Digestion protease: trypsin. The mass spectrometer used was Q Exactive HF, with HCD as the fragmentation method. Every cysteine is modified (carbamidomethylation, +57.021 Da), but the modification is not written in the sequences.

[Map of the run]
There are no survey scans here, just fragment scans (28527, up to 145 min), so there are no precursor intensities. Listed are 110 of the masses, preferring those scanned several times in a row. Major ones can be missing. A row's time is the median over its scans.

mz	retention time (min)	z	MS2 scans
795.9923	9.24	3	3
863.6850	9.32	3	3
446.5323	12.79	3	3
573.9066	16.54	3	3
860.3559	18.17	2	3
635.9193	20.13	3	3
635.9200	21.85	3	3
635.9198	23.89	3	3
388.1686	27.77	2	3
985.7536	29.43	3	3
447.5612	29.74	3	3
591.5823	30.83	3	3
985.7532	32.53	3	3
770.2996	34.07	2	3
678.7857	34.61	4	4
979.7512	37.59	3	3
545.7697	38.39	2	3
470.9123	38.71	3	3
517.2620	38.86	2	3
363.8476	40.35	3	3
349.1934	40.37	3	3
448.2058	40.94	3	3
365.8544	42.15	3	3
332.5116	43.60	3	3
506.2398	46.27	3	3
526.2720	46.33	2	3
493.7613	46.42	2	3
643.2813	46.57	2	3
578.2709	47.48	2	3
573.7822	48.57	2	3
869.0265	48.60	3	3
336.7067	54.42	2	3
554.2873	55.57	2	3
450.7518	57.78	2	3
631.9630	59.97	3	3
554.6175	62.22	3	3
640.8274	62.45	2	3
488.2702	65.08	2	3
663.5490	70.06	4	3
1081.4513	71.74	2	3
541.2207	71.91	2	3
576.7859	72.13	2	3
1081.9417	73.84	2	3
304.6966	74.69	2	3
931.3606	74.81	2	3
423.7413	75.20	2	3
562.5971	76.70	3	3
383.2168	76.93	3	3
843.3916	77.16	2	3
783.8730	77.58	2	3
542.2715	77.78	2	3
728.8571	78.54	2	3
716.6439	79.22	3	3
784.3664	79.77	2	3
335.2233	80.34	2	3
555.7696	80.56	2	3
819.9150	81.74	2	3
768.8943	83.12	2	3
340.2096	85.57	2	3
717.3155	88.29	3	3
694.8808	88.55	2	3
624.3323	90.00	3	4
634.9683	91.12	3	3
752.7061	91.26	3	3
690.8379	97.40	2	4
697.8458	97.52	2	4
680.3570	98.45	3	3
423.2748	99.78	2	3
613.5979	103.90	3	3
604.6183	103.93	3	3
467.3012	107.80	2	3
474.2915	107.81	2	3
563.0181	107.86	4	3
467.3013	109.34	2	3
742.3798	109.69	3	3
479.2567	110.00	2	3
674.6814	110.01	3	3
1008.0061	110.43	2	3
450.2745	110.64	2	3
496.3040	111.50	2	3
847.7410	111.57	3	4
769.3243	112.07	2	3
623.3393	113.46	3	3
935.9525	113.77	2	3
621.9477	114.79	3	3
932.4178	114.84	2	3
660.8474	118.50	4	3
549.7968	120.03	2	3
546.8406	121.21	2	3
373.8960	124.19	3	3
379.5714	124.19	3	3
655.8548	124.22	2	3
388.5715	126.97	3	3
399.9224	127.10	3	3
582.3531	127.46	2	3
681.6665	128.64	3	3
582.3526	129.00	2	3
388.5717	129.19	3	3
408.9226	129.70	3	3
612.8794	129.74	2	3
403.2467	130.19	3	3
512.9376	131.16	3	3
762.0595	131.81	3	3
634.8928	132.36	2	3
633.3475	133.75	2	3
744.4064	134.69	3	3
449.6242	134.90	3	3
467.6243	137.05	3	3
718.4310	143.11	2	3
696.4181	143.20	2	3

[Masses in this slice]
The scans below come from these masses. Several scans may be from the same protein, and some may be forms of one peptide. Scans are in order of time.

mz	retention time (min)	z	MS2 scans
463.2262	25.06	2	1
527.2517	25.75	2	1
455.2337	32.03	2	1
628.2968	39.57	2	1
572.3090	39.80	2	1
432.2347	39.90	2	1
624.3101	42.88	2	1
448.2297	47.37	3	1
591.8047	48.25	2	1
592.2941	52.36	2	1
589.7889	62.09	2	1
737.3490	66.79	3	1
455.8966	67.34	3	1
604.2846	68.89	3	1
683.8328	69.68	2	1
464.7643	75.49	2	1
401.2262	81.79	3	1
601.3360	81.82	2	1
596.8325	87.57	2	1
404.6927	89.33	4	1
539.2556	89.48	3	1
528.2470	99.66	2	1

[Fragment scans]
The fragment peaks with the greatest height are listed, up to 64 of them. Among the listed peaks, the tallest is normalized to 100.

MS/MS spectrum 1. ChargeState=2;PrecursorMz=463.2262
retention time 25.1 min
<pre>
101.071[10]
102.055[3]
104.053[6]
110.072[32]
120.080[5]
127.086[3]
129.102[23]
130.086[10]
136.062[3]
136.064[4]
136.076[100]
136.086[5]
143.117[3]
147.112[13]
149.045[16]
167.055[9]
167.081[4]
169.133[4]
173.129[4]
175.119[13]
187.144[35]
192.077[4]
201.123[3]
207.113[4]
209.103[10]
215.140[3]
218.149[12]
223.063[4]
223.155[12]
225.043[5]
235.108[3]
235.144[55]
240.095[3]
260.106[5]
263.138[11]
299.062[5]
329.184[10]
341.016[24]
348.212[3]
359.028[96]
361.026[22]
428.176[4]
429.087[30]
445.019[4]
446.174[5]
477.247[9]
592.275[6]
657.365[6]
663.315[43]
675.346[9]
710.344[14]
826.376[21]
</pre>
Possible peptides:
#1 VYADMQAK (prob. 0.99)
Ion assignments: y1 (147.112); y2 (218.149); y4 (477.247); y5 (592.275); y6 (663.315); y7 (826.376); b2 (263.138); y1-H2O (129.102); y1-NH3 (130.086); y2-NH3 (201.123); y3-NH3 (329.184); a2 (235.144); imm. Q (101.071); imm. M (104.053); imm. Y (136.076)

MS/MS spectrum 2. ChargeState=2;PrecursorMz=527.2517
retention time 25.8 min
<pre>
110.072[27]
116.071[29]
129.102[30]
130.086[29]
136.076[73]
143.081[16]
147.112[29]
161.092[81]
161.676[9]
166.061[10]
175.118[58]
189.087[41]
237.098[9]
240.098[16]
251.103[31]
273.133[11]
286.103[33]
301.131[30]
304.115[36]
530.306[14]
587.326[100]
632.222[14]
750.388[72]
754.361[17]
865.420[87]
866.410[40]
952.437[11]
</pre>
Possible peptides:
#1 TSDYGNQLR (prob. 0.99)
Ion assignments: y1 (175.118); y4 (530.306); y5 (587.326); y6 (750.388); y7 (865.420); y8 (952.437); b2 (189.087); b3 (304.115); b3-H2O (286.103); a2 (161.092); imm. Y (136.076)

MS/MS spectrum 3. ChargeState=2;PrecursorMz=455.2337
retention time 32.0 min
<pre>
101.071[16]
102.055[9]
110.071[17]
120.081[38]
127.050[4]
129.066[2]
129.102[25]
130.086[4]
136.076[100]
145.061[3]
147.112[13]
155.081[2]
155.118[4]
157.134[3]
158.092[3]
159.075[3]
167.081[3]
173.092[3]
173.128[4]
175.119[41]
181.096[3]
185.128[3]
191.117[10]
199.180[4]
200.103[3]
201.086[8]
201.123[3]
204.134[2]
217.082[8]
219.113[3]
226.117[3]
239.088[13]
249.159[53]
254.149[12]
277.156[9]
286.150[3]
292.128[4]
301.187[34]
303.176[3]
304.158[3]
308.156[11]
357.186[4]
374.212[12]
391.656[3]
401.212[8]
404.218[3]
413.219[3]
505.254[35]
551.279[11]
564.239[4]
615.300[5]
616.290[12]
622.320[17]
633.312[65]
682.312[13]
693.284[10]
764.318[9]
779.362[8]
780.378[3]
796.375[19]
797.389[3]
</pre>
Possible peptides:
#1 LYQMAQR (prob. 0.99)
Ion assignments: y1 (175.119); y2 (303.176); y3 (374.212); y4 (505.254); y5 (633.312); y6 (796.375); b2 (277.156); y1-NH3 (158.092); y2-NH3 (286.150); y3-NH3 (357.186); y5-NH3 (616.290); a2 (249.159); internal AQ (200.103); internal YQ (292.128); imm. Q (101.071); imm. Y (136.076)

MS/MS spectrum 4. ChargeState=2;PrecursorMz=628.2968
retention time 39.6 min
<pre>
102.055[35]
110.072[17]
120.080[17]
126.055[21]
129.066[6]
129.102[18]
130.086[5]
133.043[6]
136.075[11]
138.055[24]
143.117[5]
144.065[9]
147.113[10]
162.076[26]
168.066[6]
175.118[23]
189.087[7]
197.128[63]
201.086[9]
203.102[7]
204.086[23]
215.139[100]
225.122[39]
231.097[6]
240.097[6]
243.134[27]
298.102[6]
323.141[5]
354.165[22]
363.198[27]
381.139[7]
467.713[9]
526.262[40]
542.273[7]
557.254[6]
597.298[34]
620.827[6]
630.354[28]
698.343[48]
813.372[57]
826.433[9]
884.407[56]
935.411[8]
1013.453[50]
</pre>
Possible peptides:
#1 ELEADTAYSTR (prob. 0.99)
Ion assignments: y1 (175.118); y3 (363.198); y4 (526.262); y5 (597.298); y6 (698.343); y7 (813.372); y8 (884.407); y9 (1013.453); b2 (243.134); b2-H2O (225.122); b3-H2O (354.165); a1 (102.055); a2 (215.139); internal ST (189.087); internal EA (201.086); imm. Y (136.075)

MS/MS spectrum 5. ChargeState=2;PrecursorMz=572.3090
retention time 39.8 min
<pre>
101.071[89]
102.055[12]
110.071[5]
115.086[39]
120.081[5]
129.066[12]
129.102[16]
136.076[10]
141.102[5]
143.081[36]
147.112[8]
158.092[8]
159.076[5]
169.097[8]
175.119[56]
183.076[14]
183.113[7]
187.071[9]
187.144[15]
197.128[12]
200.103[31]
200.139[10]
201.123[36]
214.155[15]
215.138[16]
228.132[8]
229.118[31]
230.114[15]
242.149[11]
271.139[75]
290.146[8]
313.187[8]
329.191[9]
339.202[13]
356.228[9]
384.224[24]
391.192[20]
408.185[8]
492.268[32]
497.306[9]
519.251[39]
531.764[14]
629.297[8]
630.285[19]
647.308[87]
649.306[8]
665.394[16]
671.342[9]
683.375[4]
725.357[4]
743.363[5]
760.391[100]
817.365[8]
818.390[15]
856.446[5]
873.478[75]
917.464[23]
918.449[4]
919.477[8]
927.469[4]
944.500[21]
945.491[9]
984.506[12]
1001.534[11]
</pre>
Possible peptides:
#1 AAQLLQQTDR (prob. 0.99)
Ion assignments: y1 (175.119); y2 (290.146); y3 (391.192); y4 (519.251); y5 (647.308); y6 (760.391); y7 (873.478); y8 (1001.534); b2 (143.081); b3 (271.139); b4 (384.224); b5 (497.306); y1-NH3 (158.092); y5-H2O (629.297); y5-NH3 (630.285); y6-NH3 (743.363); y7-NH3 (856.446); y8-NH3 (984.506); y8-H2O²⁺ (492.268); a2 (115.086); a4 (356.228); internal AQ (200.103); internal QL-CO (214.155); internal QT (230.114); internal QL (242.149); internal AQL (313.187); imm. Q (101.071)

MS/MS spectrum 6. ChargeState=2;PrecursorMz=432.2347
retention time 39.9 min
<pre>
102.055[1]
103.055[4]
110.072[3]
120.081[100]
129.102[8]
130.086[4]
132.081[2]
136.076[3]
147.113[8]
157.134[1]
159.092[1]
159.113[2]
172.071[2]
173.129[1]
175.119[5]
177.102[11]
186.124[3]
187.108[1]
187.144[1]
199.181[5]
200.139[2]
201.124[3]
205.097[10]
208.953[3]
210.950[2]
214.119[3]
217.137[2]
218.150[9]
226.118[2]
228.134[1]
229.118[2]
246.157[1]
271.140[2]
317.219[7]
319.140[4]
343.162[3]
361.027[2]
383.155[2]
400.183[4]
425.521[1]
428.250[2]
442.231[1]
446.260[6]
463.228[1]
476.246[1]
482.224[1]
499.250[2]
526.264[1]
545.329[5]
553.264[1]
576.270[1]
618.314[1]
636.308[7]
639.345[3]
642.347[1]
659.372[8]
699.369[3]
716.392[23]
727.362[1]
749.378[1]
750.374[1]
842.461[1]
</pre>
Possible peptides:
#1 FGNVEVAK (prob. 0.99)
Ion assignments: y1 (147.113); y2 (218.150); y3 (317.219); y4 (446.260); y5 (545.329); y6 (659.372); y7 (716.392); b2 (205.097); b3 (319.140); y1-H2O (129.102); y1-NH3 (130.086); y2-H2O (200.139); y2-NH3 (201.124); y4-H2O (428.250); y6-NH3 (642.347); y7-NH3 (699.369); a2 (177.102); internal GN (172.071); internal NV-CO (186.124); internal NV (214.119); internal VE (229.118); internal GNV (271.140); internal NVE (343.162); internal GNVE (400.183); internal NVEV (442.231); imm. E (102.055); imm. F (120.081)

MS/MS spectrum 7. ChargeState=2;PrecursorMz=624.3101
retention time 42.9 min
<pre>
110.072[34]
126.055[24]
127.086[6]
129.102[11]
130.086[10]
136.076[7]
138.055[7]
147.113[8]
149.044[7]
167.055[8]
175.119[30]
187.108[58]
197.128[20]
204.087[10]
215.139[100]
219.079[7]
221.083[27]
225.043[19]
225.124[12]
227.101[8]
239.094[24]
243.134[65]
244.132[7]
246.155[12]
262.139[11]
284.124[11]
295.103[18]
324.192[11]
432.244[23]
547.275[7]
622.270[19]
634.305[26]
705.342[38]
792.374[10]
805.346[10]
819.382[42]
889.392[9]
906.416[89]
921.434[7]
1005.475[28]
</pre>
Possible peptides:
#1 ELVSNASDAVDK (prob. 0.99)
Ion assignments: y1 (147.113); y2 (262.139); y4 (432.244); y5 (547.275); y6 (634.305); y7 (705.342); y8 (819.382); y9 (906.416); y10 (1005.475); b2 (243.134); y1-H2O (129.102); y1-NH3 (130.086); y2-H2O (244.132); y9-NH3 (889.392); b2-H2O (225.124); b3-H2O (324.192); a2 (215.139); internal VS (187.108)

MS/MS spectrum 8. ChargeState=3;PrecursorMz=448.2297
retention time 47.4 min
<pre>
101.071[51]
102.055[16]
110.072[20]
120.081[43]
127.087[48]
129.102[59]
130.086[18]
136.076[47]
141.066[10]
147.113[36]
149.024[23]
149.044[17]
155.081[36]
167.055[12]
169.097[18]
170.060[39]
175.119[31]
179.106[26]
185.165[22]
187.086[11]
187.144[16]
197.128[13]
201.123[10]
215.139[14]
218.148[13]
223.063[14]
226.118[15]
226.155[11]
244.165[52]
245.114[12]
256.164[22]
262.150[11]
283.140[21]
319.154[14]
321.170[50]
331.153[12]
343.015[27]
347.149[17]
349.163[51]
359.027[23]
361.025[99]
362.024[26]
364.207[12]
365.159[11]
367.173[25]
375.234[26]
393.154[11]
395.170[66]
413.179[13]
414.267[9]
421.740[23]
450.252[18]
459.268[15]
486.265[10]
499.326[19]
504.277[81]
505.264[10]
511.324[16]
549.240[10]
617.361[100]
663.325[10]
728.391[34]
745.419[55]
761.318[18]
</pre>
Possible peptides:
#1 NDRYPDAPAVPK (prob. 0.90)
Ion assignments: y1 (147.113); y2 (244.165); y4 (414.267); y5 (511.324); y5²⁺ (256.164); b4 (549.240); b6 (761.318); y1-H2O (129.102); y1-NH3 (130.086); y2-H2O (226.155); imm. Y (136.076)

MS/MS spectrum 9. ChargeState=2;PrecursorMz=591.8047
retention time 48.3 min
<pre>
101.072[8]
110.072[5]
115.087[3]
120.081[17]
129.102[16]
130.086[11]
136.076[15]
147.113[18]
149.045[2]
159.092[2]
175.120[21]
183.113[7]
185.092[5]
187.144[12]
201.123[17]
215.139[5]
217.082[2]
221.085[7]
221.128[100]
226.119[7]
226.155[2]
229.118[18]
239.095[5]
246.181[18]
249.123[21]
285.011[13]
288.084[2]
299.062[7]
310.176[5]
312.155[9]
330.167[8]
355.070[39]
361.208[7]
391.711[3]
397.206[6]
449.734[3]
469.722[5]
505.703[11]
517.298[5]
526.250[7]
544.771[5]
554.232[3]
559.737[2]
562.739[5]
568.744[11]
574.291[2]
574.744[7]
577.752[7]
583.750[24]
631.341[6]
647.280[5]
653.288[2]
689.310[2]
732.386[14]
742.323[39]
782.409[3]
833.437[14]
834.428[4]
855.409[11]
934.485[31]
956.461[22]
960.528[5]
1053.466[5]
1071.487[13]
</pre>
Possible peptides:
#1 TFTTTNGVDVK (prob. 0.99)
Ion assignments: y1 (147.113); y2 (246.181); y3 (361.208); y5 (517.298); y6 (631.341); y7 (732.386); y8 (833.437); y9 (934.485); b2 (249.123); y1-H2O (129.102); y1-NH3 (130.086); a2 (221.128); imm. F (120.081)

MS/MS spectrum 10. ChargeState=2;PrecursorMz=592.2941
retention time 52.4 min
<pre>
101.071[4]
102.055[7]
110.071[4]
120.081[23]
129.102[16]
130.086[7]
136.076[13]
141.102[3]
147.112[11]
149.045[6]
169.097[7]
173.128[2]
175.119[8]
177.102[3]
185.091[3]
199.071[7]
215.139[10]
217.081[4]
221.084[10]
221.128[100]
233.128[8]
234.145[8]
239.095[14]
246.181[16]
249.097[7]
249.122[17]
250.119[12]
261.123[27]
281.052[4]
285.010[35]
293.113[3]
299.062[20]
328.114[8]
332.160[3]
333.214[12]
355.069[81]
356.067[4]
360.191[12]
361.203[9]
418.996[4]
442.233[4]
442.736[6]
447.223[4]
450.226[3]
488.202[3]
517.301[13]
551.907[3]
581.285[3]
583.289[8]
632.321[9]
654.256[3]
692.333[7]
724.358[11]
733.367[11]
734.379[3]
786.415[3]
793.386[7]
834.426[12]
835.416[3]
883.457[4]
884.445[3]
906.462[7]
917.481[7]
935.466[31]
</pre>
Relative to scan 9, the neutral mass is about 0.98 Da heavier. The peaks in common include scan 9's b2, y1, y2, y3 and y5. Moved by the same mass: scan 9's y6 to 632.321, y7 to 733.367, y8 to 834.426, y9 to 935.466.
Possible peptides:
#1 TFTTTN(deam)GVDVK (prob. 0.99)
Ion assignments: y1 (147.112); y2 (246.181); y3 (361.203); y5 (517.301); y6 (632.321); y7 (733.367); y8 (834.426); y9 (935.466); b2 (249.122); y1-H2O (129.102); y1-NH3 (130.086); b3-H2O (332.160); a2 (221.128); prec-H2O²⁺ (583.289); imm. F (120.081)

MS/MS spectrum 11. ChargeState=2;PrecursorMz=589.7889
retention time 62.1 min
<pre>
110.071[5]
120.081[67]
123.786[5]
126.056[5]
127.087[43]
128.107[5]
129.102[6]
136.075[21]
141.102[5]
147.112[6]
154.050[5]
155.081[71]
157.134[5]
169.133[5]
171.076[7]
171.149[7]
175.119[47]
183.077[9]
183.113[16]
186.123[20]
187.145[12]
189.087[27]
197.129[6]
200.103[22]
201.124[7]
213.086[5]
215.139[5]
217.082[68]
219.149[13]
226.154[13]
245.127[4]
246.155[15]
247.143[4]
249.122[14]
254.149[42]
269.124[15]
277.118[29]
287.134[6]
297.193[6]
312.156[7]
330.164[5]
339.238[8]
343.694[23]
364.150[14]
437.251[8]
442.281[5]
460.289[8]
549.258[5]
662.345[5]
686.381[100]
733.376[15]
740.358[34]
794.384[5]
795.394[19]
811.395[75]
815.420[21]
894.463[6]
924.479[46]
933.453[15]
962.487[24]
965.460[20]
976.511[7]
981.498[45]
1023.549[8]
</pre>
Possible peptides:
#1 SEFEPETIAR (prob. 0.99)
Ion assignments: y1 (175.119); y2 (246.155); y4 (460.289); y6 (686.381); y6²⁺ (343.694); y7 (815.420); y8 (962.487); b2 (217.082); b3 (364.150); y4-H2O (442.281); a2 (189.087); imm. F (120.081)

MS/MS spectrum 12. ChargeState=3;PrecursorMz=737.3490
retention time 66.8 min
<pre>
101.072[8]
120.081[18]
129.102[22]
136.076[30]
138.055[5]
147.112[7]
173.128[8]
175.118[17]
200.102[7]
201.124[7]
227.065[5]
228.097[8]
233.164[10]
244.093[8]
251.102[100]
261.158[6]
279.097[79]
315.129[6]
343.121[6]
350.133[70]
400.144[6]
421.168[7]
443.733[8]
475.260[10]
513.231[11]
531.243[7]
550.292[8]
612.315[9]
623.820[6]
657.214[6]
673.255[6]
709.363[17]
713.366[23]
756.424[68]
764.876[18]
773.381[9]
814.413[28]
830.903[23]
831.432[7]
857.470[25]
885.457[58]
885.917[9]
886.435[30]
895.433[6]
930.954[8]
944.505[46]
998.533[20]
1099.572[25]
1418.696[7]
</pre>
Possible peptides:
#1 DYAAQDQGNFTIATTHTQAR selected as M+1 (prob. 0.99)
Ion assignments: y1 (175.118); y4 (475.260); y5 (612.315); y6 (713.366); y7 (814.413); y8 (885.457); y9 (998.533); y10 (1099.572); y10²⁺ (550.292); y11²⁺ (623.820); y13²⁺ (709.363); y14²⁺ (773.381); y15²⁺ (830.903); b2 (279.097); b3 (350.133); b4 (421.168); y14-NH3²⁺ (764.876); y16-H2O²⁺ (885.917); y16-NH3²⁺ (886.435); a2 (251.102); internal AQ (200.102); internal QD (244.093); internal AQD (315.129); imm. Q (101.072); imm. F (120.081); imm. Y (136.076)

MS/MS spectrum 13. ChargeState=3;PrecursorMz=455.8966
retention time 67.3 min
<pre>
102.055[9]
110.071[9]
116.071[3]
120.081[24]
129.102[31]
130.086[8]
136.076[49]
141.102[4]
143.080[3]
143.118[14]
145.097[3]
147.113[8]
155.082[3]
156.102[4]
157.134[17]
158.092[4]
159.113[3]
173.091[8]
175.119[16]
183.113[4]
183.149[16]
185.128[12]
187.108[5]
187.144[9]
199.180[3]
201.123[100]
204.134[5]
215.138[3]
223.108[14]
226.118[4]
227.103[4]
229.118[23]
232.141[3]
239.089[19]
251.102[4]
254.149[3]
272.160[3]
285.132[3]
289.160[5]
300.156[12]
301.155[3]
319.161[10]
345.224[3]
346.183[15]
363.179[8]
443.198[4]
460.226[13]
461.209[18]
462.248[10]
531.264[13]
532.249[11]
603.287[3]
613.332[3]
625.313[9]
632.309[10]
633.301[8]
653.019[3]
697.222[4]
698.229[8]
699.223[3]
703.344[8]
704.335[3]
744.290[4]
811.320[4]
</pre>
Possible peptides:
#1 DIALSYATANGGGR (prob. 0.99)
Ion assignments: y1 (175.119); y2 (232.141); y3 (289.160); y4 (346.183); y5 (460.226); y6 (531.264); y7 (632.309); y8 (703.344); b2 (229.118); b3 (300.156); y1-NH3 (158.092); y5-NH3 (443.198); a2 (201.123); a3 (272.160); internal AT-CO (145.097); internal AT-H2O (155.082); internal IA-CO (157.134); internal AT (173.091); internal IA (185.128); internal SY-CO (223.108); internal SY (251.102); imm. Y (136.076)

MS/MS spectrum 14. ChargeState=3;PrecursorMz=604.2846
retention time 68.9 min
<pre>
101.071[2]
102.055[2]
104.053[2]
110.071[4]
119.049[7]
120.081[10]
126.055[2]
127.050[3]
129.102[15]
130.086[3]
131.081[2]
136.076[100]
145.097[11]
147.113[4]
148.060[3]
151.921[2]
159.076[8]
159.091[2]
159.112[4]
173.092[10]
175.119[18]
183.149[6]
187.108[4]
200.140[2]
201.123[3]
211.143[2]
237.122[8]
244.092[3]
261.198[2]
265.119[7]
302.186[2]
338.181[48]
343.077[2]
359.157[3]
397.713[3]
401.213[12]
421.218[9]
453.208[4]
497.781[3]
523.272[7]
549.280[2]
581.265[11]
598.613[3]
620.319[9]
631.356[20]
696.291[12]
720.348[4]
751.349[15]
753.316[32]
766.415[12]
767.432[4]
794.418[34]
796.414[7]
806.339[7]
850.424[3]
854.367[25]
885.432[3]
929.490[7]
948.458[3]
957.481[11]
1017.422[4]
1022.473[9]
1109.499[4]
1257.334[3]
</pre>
Possible peptides:
#1 TYRPLYYTGDQDYR (prob. 0.99)
Ion assignments: y1 (175.119); y2 (338.181); y3 (453.208); y4 (581.265); y5 (696.291); y6 (753.316); y7 (854.367); y8 (1017.422); b2 (265.119); b3 (421.218); b5 (631.356); b6 (794.418); b6²⁺ (397.713); b7 (957.481); b9-H2O²⁺ (549.280); a2 (237.122); a7 (929.490); prec-NH3³⁺ (598.613); internal TG-CO (131.081); internal TG (159.076); internal PL-CO (183.149); internal PL (211.143); internal DQ (244.092); imm. Q (101.071); imm. Y (136.076)

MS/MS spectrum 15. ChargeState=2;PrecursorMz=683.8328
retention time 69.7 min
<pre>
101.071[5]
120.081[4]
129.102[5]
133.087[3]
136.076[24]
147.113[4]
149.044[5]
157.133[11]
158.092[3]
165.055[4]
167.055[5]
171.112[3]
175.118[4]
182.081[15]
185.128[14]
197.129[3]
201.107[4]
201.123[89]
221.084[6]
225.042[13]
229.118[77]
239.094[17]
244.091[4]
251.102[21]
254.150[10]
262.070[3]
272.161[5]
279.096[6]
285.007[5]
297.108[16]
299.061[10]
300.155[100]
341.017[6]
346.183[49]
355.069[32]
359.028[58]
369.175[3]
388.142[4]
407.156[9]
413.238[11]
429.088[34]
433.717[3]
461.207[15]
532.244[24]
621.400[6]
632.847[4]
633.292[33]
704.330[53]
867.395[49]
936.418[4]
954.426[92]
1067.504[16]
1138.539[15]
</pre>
Relative to scan 13, this peptide measures about 0.98 Da heavier. The peaks in common include scan 13's b2, b3, y1 and y4. Shifted by that mass: that scan's y5 to 461.207, y6 to 532.244, y7 to 633.292, y8 to 704.330.
Possible peptides:
#1 DIALSYATAN(deam)GGGR (prob. 0.99)
Ion assignments: y1 (175.118); y4 (346.183); y5 (461.207); y6 (532.244); y7 (633.292); y8 (704.330); y9 (867.395); y10 (954.426); y11 (1067.504); y12 (1138.539); b2 (229.118); b3 (300.155); b4 (413.238); y1-NH3 (158.092); y10-H2O (936.418); a2 (201.123); a3 (272.161); internal IA-CO (157.133); internal IA (185.128); internal AN(deam)G (244.091); internal SY (251.102); imm. Y (136.076)

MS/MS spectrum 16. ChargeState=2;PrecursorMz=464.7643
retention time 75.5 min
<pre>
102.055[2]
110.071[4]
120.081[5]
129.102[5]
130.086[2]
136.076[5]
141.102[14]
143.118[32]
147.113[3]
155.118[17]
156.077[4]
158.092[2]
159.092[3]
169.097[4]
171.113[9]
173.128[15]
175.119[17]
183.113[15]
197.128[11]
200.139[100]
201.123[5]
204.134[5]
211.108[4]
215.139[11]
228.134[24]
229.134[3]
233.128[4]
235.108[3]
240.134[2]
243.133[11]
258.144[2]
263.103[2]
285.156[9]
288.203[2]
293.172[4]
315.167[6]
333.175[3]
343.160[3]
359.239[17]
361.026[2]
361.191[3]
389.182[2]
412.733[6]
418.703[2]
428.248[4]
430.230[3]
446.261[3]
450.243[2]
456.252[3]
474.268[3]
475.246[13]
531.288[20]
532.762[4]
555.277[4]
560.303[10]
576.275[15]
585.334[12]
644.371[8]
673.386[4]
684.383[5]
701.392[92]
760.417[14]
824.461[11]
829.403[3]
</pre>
Possible peptides:
#1 NIGLGDIAR (prob. 0.99)
Ion assignments: y1 (175.119); y3 (359.239); y4 (474.268); y5 (531.288); y6 (644.371); y7 (701.392); b2 (228.134); b3 (285.156); y1-NH3 (158.092); b2-NH3 (211.108); a2 (200.139); prec-NH3²⁺ (456.252); internal IG-CO (143.118); internal IG (171.113); internal GLGD (343.160)

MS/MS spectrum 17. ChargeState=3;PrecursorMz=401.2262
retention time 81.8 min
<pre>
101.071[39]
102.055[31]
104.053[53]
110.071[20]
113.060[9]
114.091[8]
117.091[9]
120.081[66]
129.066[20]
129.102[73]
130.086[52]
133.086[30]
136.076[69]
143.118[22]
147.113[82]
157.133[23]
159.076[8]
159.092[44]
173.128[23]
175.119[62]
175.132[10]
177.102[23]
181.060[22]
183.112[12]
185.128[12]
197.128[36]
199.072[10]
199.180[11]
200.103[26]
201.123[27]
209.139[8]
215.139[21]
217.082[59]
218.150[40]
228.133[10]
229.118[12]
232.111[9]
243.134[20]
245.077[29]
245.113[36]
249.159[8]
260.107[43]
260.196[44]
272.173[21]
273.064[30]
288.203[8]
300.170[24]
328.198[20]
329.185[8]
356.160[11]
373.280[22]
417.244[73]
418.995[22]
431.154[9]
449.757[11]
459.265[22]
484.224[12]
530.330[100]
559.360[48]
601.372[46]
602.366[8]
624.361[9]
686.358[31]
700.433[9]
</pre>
Possible peptides:
#1 EIMQVALAQAK (prob. 0.99)
Ion assignments: y1 (147.113); y2 (218.150); y4 (417.244); y5 (530.330); y6 (601.372); y7 (700.433); b2 (243.134); y1-H2O (129.102); y1-NH3 (130.086); y2-NH3 (201.123); y3-H2O (328.198); y3-NH3 (329.185); b4-H2O (484.224); a1 (102.055); a2 (215.139); imm. Q (101.071); imm. M (104.053)

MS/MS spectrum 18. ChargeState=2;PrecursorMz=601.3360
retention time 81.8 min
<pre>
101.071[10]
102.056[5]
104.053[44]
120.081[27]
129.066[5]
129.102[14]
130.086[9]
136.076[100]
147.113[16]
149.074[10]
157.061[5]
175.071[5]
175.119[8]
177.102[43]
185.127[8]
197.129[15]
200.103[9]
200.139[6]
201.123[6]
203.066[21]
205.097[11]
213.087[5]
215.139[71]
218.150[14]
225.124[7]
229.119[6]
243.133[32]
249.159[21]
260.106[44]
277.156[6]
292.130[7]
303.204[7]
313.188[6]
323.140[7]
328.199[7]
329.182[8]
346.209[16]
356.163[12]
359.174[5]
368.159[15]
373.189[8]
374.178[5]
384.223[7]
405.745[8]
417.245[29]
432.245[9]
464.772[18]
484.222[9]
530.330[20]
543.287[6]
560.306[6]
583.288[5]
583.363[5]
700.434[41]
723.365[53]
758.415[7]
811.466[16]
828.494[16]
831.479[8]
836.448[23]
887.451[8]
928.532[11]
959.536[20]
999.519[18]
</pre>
Same neutral mass as scan 17, at another charge and at about the same time. Recurring here: scan 17's b2, y1, y2, y4, y5 and y7.
Possible peptides:
#1 EIMQVALAQAK (prob. 0.99)
Ion assignments: y1 (147.113); y2 (218.150); y3 (346.209); y4 (417.245); y5 (530.330); y7 (700.434); y8 (828.494); y9 (959.536); b2 (243.133); b3 (374.178); y1-H2O (129.102); y1-NH3 (130.086); y2-H2O (200.139); y2-NH3 (201.123); y3-H2O (328.199); y3-NH3 (329.182); y8-NH3 (811.466); b2-H2O (225.124); b3-H2O (356.163); b4-H2O (484.222); b5-H2O (583.288); a1 (102.056); a2 (215.139); internal LAQ (313.188); internal MQV (359.174); internal IMQ (373.189); internal ALAQ (384.223); imm. Q (101.071); imm. M (104.053)

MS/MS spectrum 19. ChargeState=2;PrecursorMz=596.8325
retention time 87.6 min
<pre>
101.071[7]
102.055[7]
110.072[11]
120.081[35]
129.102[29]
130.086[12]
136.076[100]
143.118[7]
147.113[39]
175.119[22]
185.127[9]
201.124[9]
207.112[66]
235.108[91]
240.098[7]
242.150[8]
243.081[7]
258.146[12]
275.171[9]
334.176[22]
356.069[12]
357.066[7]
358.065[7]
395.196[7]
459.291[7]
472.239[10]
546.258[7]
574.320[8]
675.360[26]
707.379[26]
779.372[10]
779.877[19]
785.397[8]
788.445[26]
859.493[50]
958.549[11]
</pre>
Possible peptides:
#1 YAVALTDALQK (prob. 0.99)
Ion assignments: y1 (147.113); y2 (275.171); y4 (459.291); y5 (574.320); y6 (675.360); y7 (788.445); y8 (859.493); y9 (958.549); b2 (235.108); b3 (334.176); y1-H2O (129.102); y1-NH3 (130.086); y2-NH3 (258.146); a2 (207.112); internal AL (185.127); internal LQ (242.150); imm. Q (101.071); imm. Y (136.076)

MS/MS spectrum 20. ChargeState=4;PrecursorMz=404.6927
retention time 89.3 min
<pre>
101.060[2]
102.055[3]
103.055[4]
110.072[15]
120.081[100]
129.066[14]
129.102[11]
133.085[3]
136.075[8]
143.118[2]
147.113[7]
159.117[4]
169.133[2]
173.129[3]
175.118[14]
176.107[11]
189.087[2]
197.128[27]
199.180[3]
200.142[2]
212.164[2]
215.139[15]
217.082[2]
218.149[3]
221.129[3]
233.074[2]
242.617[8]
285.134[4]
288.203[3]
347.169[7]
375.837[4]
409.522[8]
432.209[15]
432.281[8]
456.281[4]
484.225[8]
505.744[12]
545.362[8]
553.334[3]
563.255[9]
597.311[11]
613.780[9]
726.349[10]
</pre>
Possible peptides:
#1 EIFTDFHELHGDR (prob. 0.99)
Ion assignments: y1 (175.118); y3 (347.169); y4 (484.225); y4²⁺ (242.617); y5 (597.311); y6 (726.349); y7²⁺ (432.209); y8²⁺ (505.744); y9²⁺ (563.255); y9³⁺ (375.837); y10²⁺ (613.780); y10³⁺ (409.522); a1 (102.055); a2 (215.139); internal TD-CO (189.087); internal TD (217.082); internal FH (285.134); imm. H (110.072); imm. F (120.081)

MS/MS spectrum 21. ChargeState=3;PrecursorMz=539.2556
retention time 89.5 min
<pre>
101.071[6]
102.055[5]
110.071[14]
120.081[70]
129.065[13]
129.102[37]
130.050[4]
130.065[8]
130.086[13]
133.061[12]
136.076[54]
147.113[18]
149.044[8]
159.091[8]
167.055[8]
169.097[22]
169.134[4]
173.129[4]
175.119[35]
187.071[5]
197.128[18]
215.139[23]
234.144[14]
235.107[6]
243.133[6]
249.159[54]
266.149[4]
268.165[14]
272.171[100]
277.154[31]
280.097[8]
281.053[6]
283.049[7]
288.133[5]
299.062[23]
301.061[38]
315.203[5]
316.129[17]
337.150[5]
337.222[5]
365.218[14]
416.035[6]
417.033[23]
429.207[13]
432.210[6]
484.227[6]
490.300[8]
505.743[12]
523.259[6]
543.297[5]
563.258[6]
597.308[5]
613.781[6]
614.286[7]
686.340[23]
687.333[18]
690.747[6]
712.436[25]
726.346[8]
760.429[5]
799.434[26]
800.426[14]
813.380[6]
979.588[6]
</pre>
The same neutral mass as scan 20, in a different charge state and at about the same time. Recurring here: that scan's y1, y4, y5, y6, y7²⁺, y8²⁺, y9²⁺ and y10²⁺.
Possible peptides:
#1 EIFTDFHELHGDR (prob. 0.99)
Ion assignments: y1 (175.119); y4 (484.227); y5 (597.308); y6 (726.346); y7²⁺ (432.210); y8²⁺ (505.743); y9²⁺ (563.258); y10²⁺ (613.781); b2 (243.133); a1 (102.055); a2 (215.139); imm. H (110.071); imm. F (120.081); y10²⁺ M+1 (614.286)

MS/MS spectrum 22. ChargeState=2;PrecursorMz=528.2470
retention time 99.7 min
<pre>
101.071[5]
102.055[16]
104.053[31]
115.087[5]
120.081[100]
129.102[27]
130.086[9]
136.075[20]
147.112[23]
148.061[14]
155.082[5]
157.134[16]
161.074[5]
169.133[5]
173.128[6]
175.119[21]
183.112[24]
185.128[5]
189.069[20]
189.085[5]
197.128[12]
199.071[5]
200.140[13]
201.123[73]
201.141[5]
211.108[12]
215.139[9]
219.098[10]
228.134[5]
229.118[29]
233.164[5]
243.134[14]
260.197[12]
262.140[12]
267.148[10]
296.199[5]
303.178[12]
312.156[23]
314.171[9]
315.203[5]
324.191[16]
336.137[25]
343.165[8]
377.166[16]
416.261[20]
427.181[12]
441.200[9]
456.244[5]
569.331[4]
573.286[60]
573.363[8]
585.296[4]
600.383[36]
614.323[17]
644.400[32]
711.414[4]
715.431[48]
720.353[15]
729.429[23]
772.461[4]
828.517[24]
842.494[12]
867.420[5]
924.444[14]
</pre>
Possible peptides:
#1 MGFFPVDDK (prob. 0.99)
Ion assignments: y1 (147.112); y2 (262.140); y3 (377.166); y5 (573.286); y6 (720.353); y7 (867.420); y8 (924.444); b2 (189.069); b3 (336.137); y1-H2O (129.102); y1-NH3 (130.086); a2 (161.074); internal PVD (312.156); internal PVDD (427.181); imm. M (104.053); imm. F (120.081)

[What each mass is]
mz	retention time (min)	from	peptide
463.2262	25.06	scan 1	VYADMQAK
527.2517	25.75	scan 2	TSDYGNQLR
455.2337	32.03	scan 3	LYQMAQR
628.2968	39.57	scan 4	ELEADTAYSTR
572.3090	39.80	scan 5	AAQLLQQTDR
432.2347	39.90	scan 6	FGNVEVAK
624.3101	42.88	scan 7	ELVSNASDAVDK
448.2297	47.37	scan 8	NDRYPDAPAVPK
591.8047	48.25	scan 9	TFTTTNGVDVK
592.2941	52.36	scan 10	TFTTTN(deam)GVDVK
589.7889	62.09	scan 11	SEFEPETIAR
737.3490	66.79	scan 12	DYAAQDQGNFTIATTHTQAR selected as M+1
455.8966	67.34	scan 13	DIALSYATANGGGR
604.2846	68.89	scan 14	TYRPLYYTGDQDYR
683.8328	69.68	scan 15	DIALSYATAN(deam)GGGR
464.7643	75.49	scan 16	NIGLGDIAR
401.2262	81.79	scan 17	EIMQVALAQAK
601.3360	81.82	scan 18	EIMQVALAQAK
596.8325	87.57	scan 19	YAVALTDALQK
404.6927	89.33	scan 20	EIFTDFHELHGDR
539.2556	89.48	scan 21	EIFTDFHELHGDR
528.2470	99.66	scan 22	MGFFPVDDK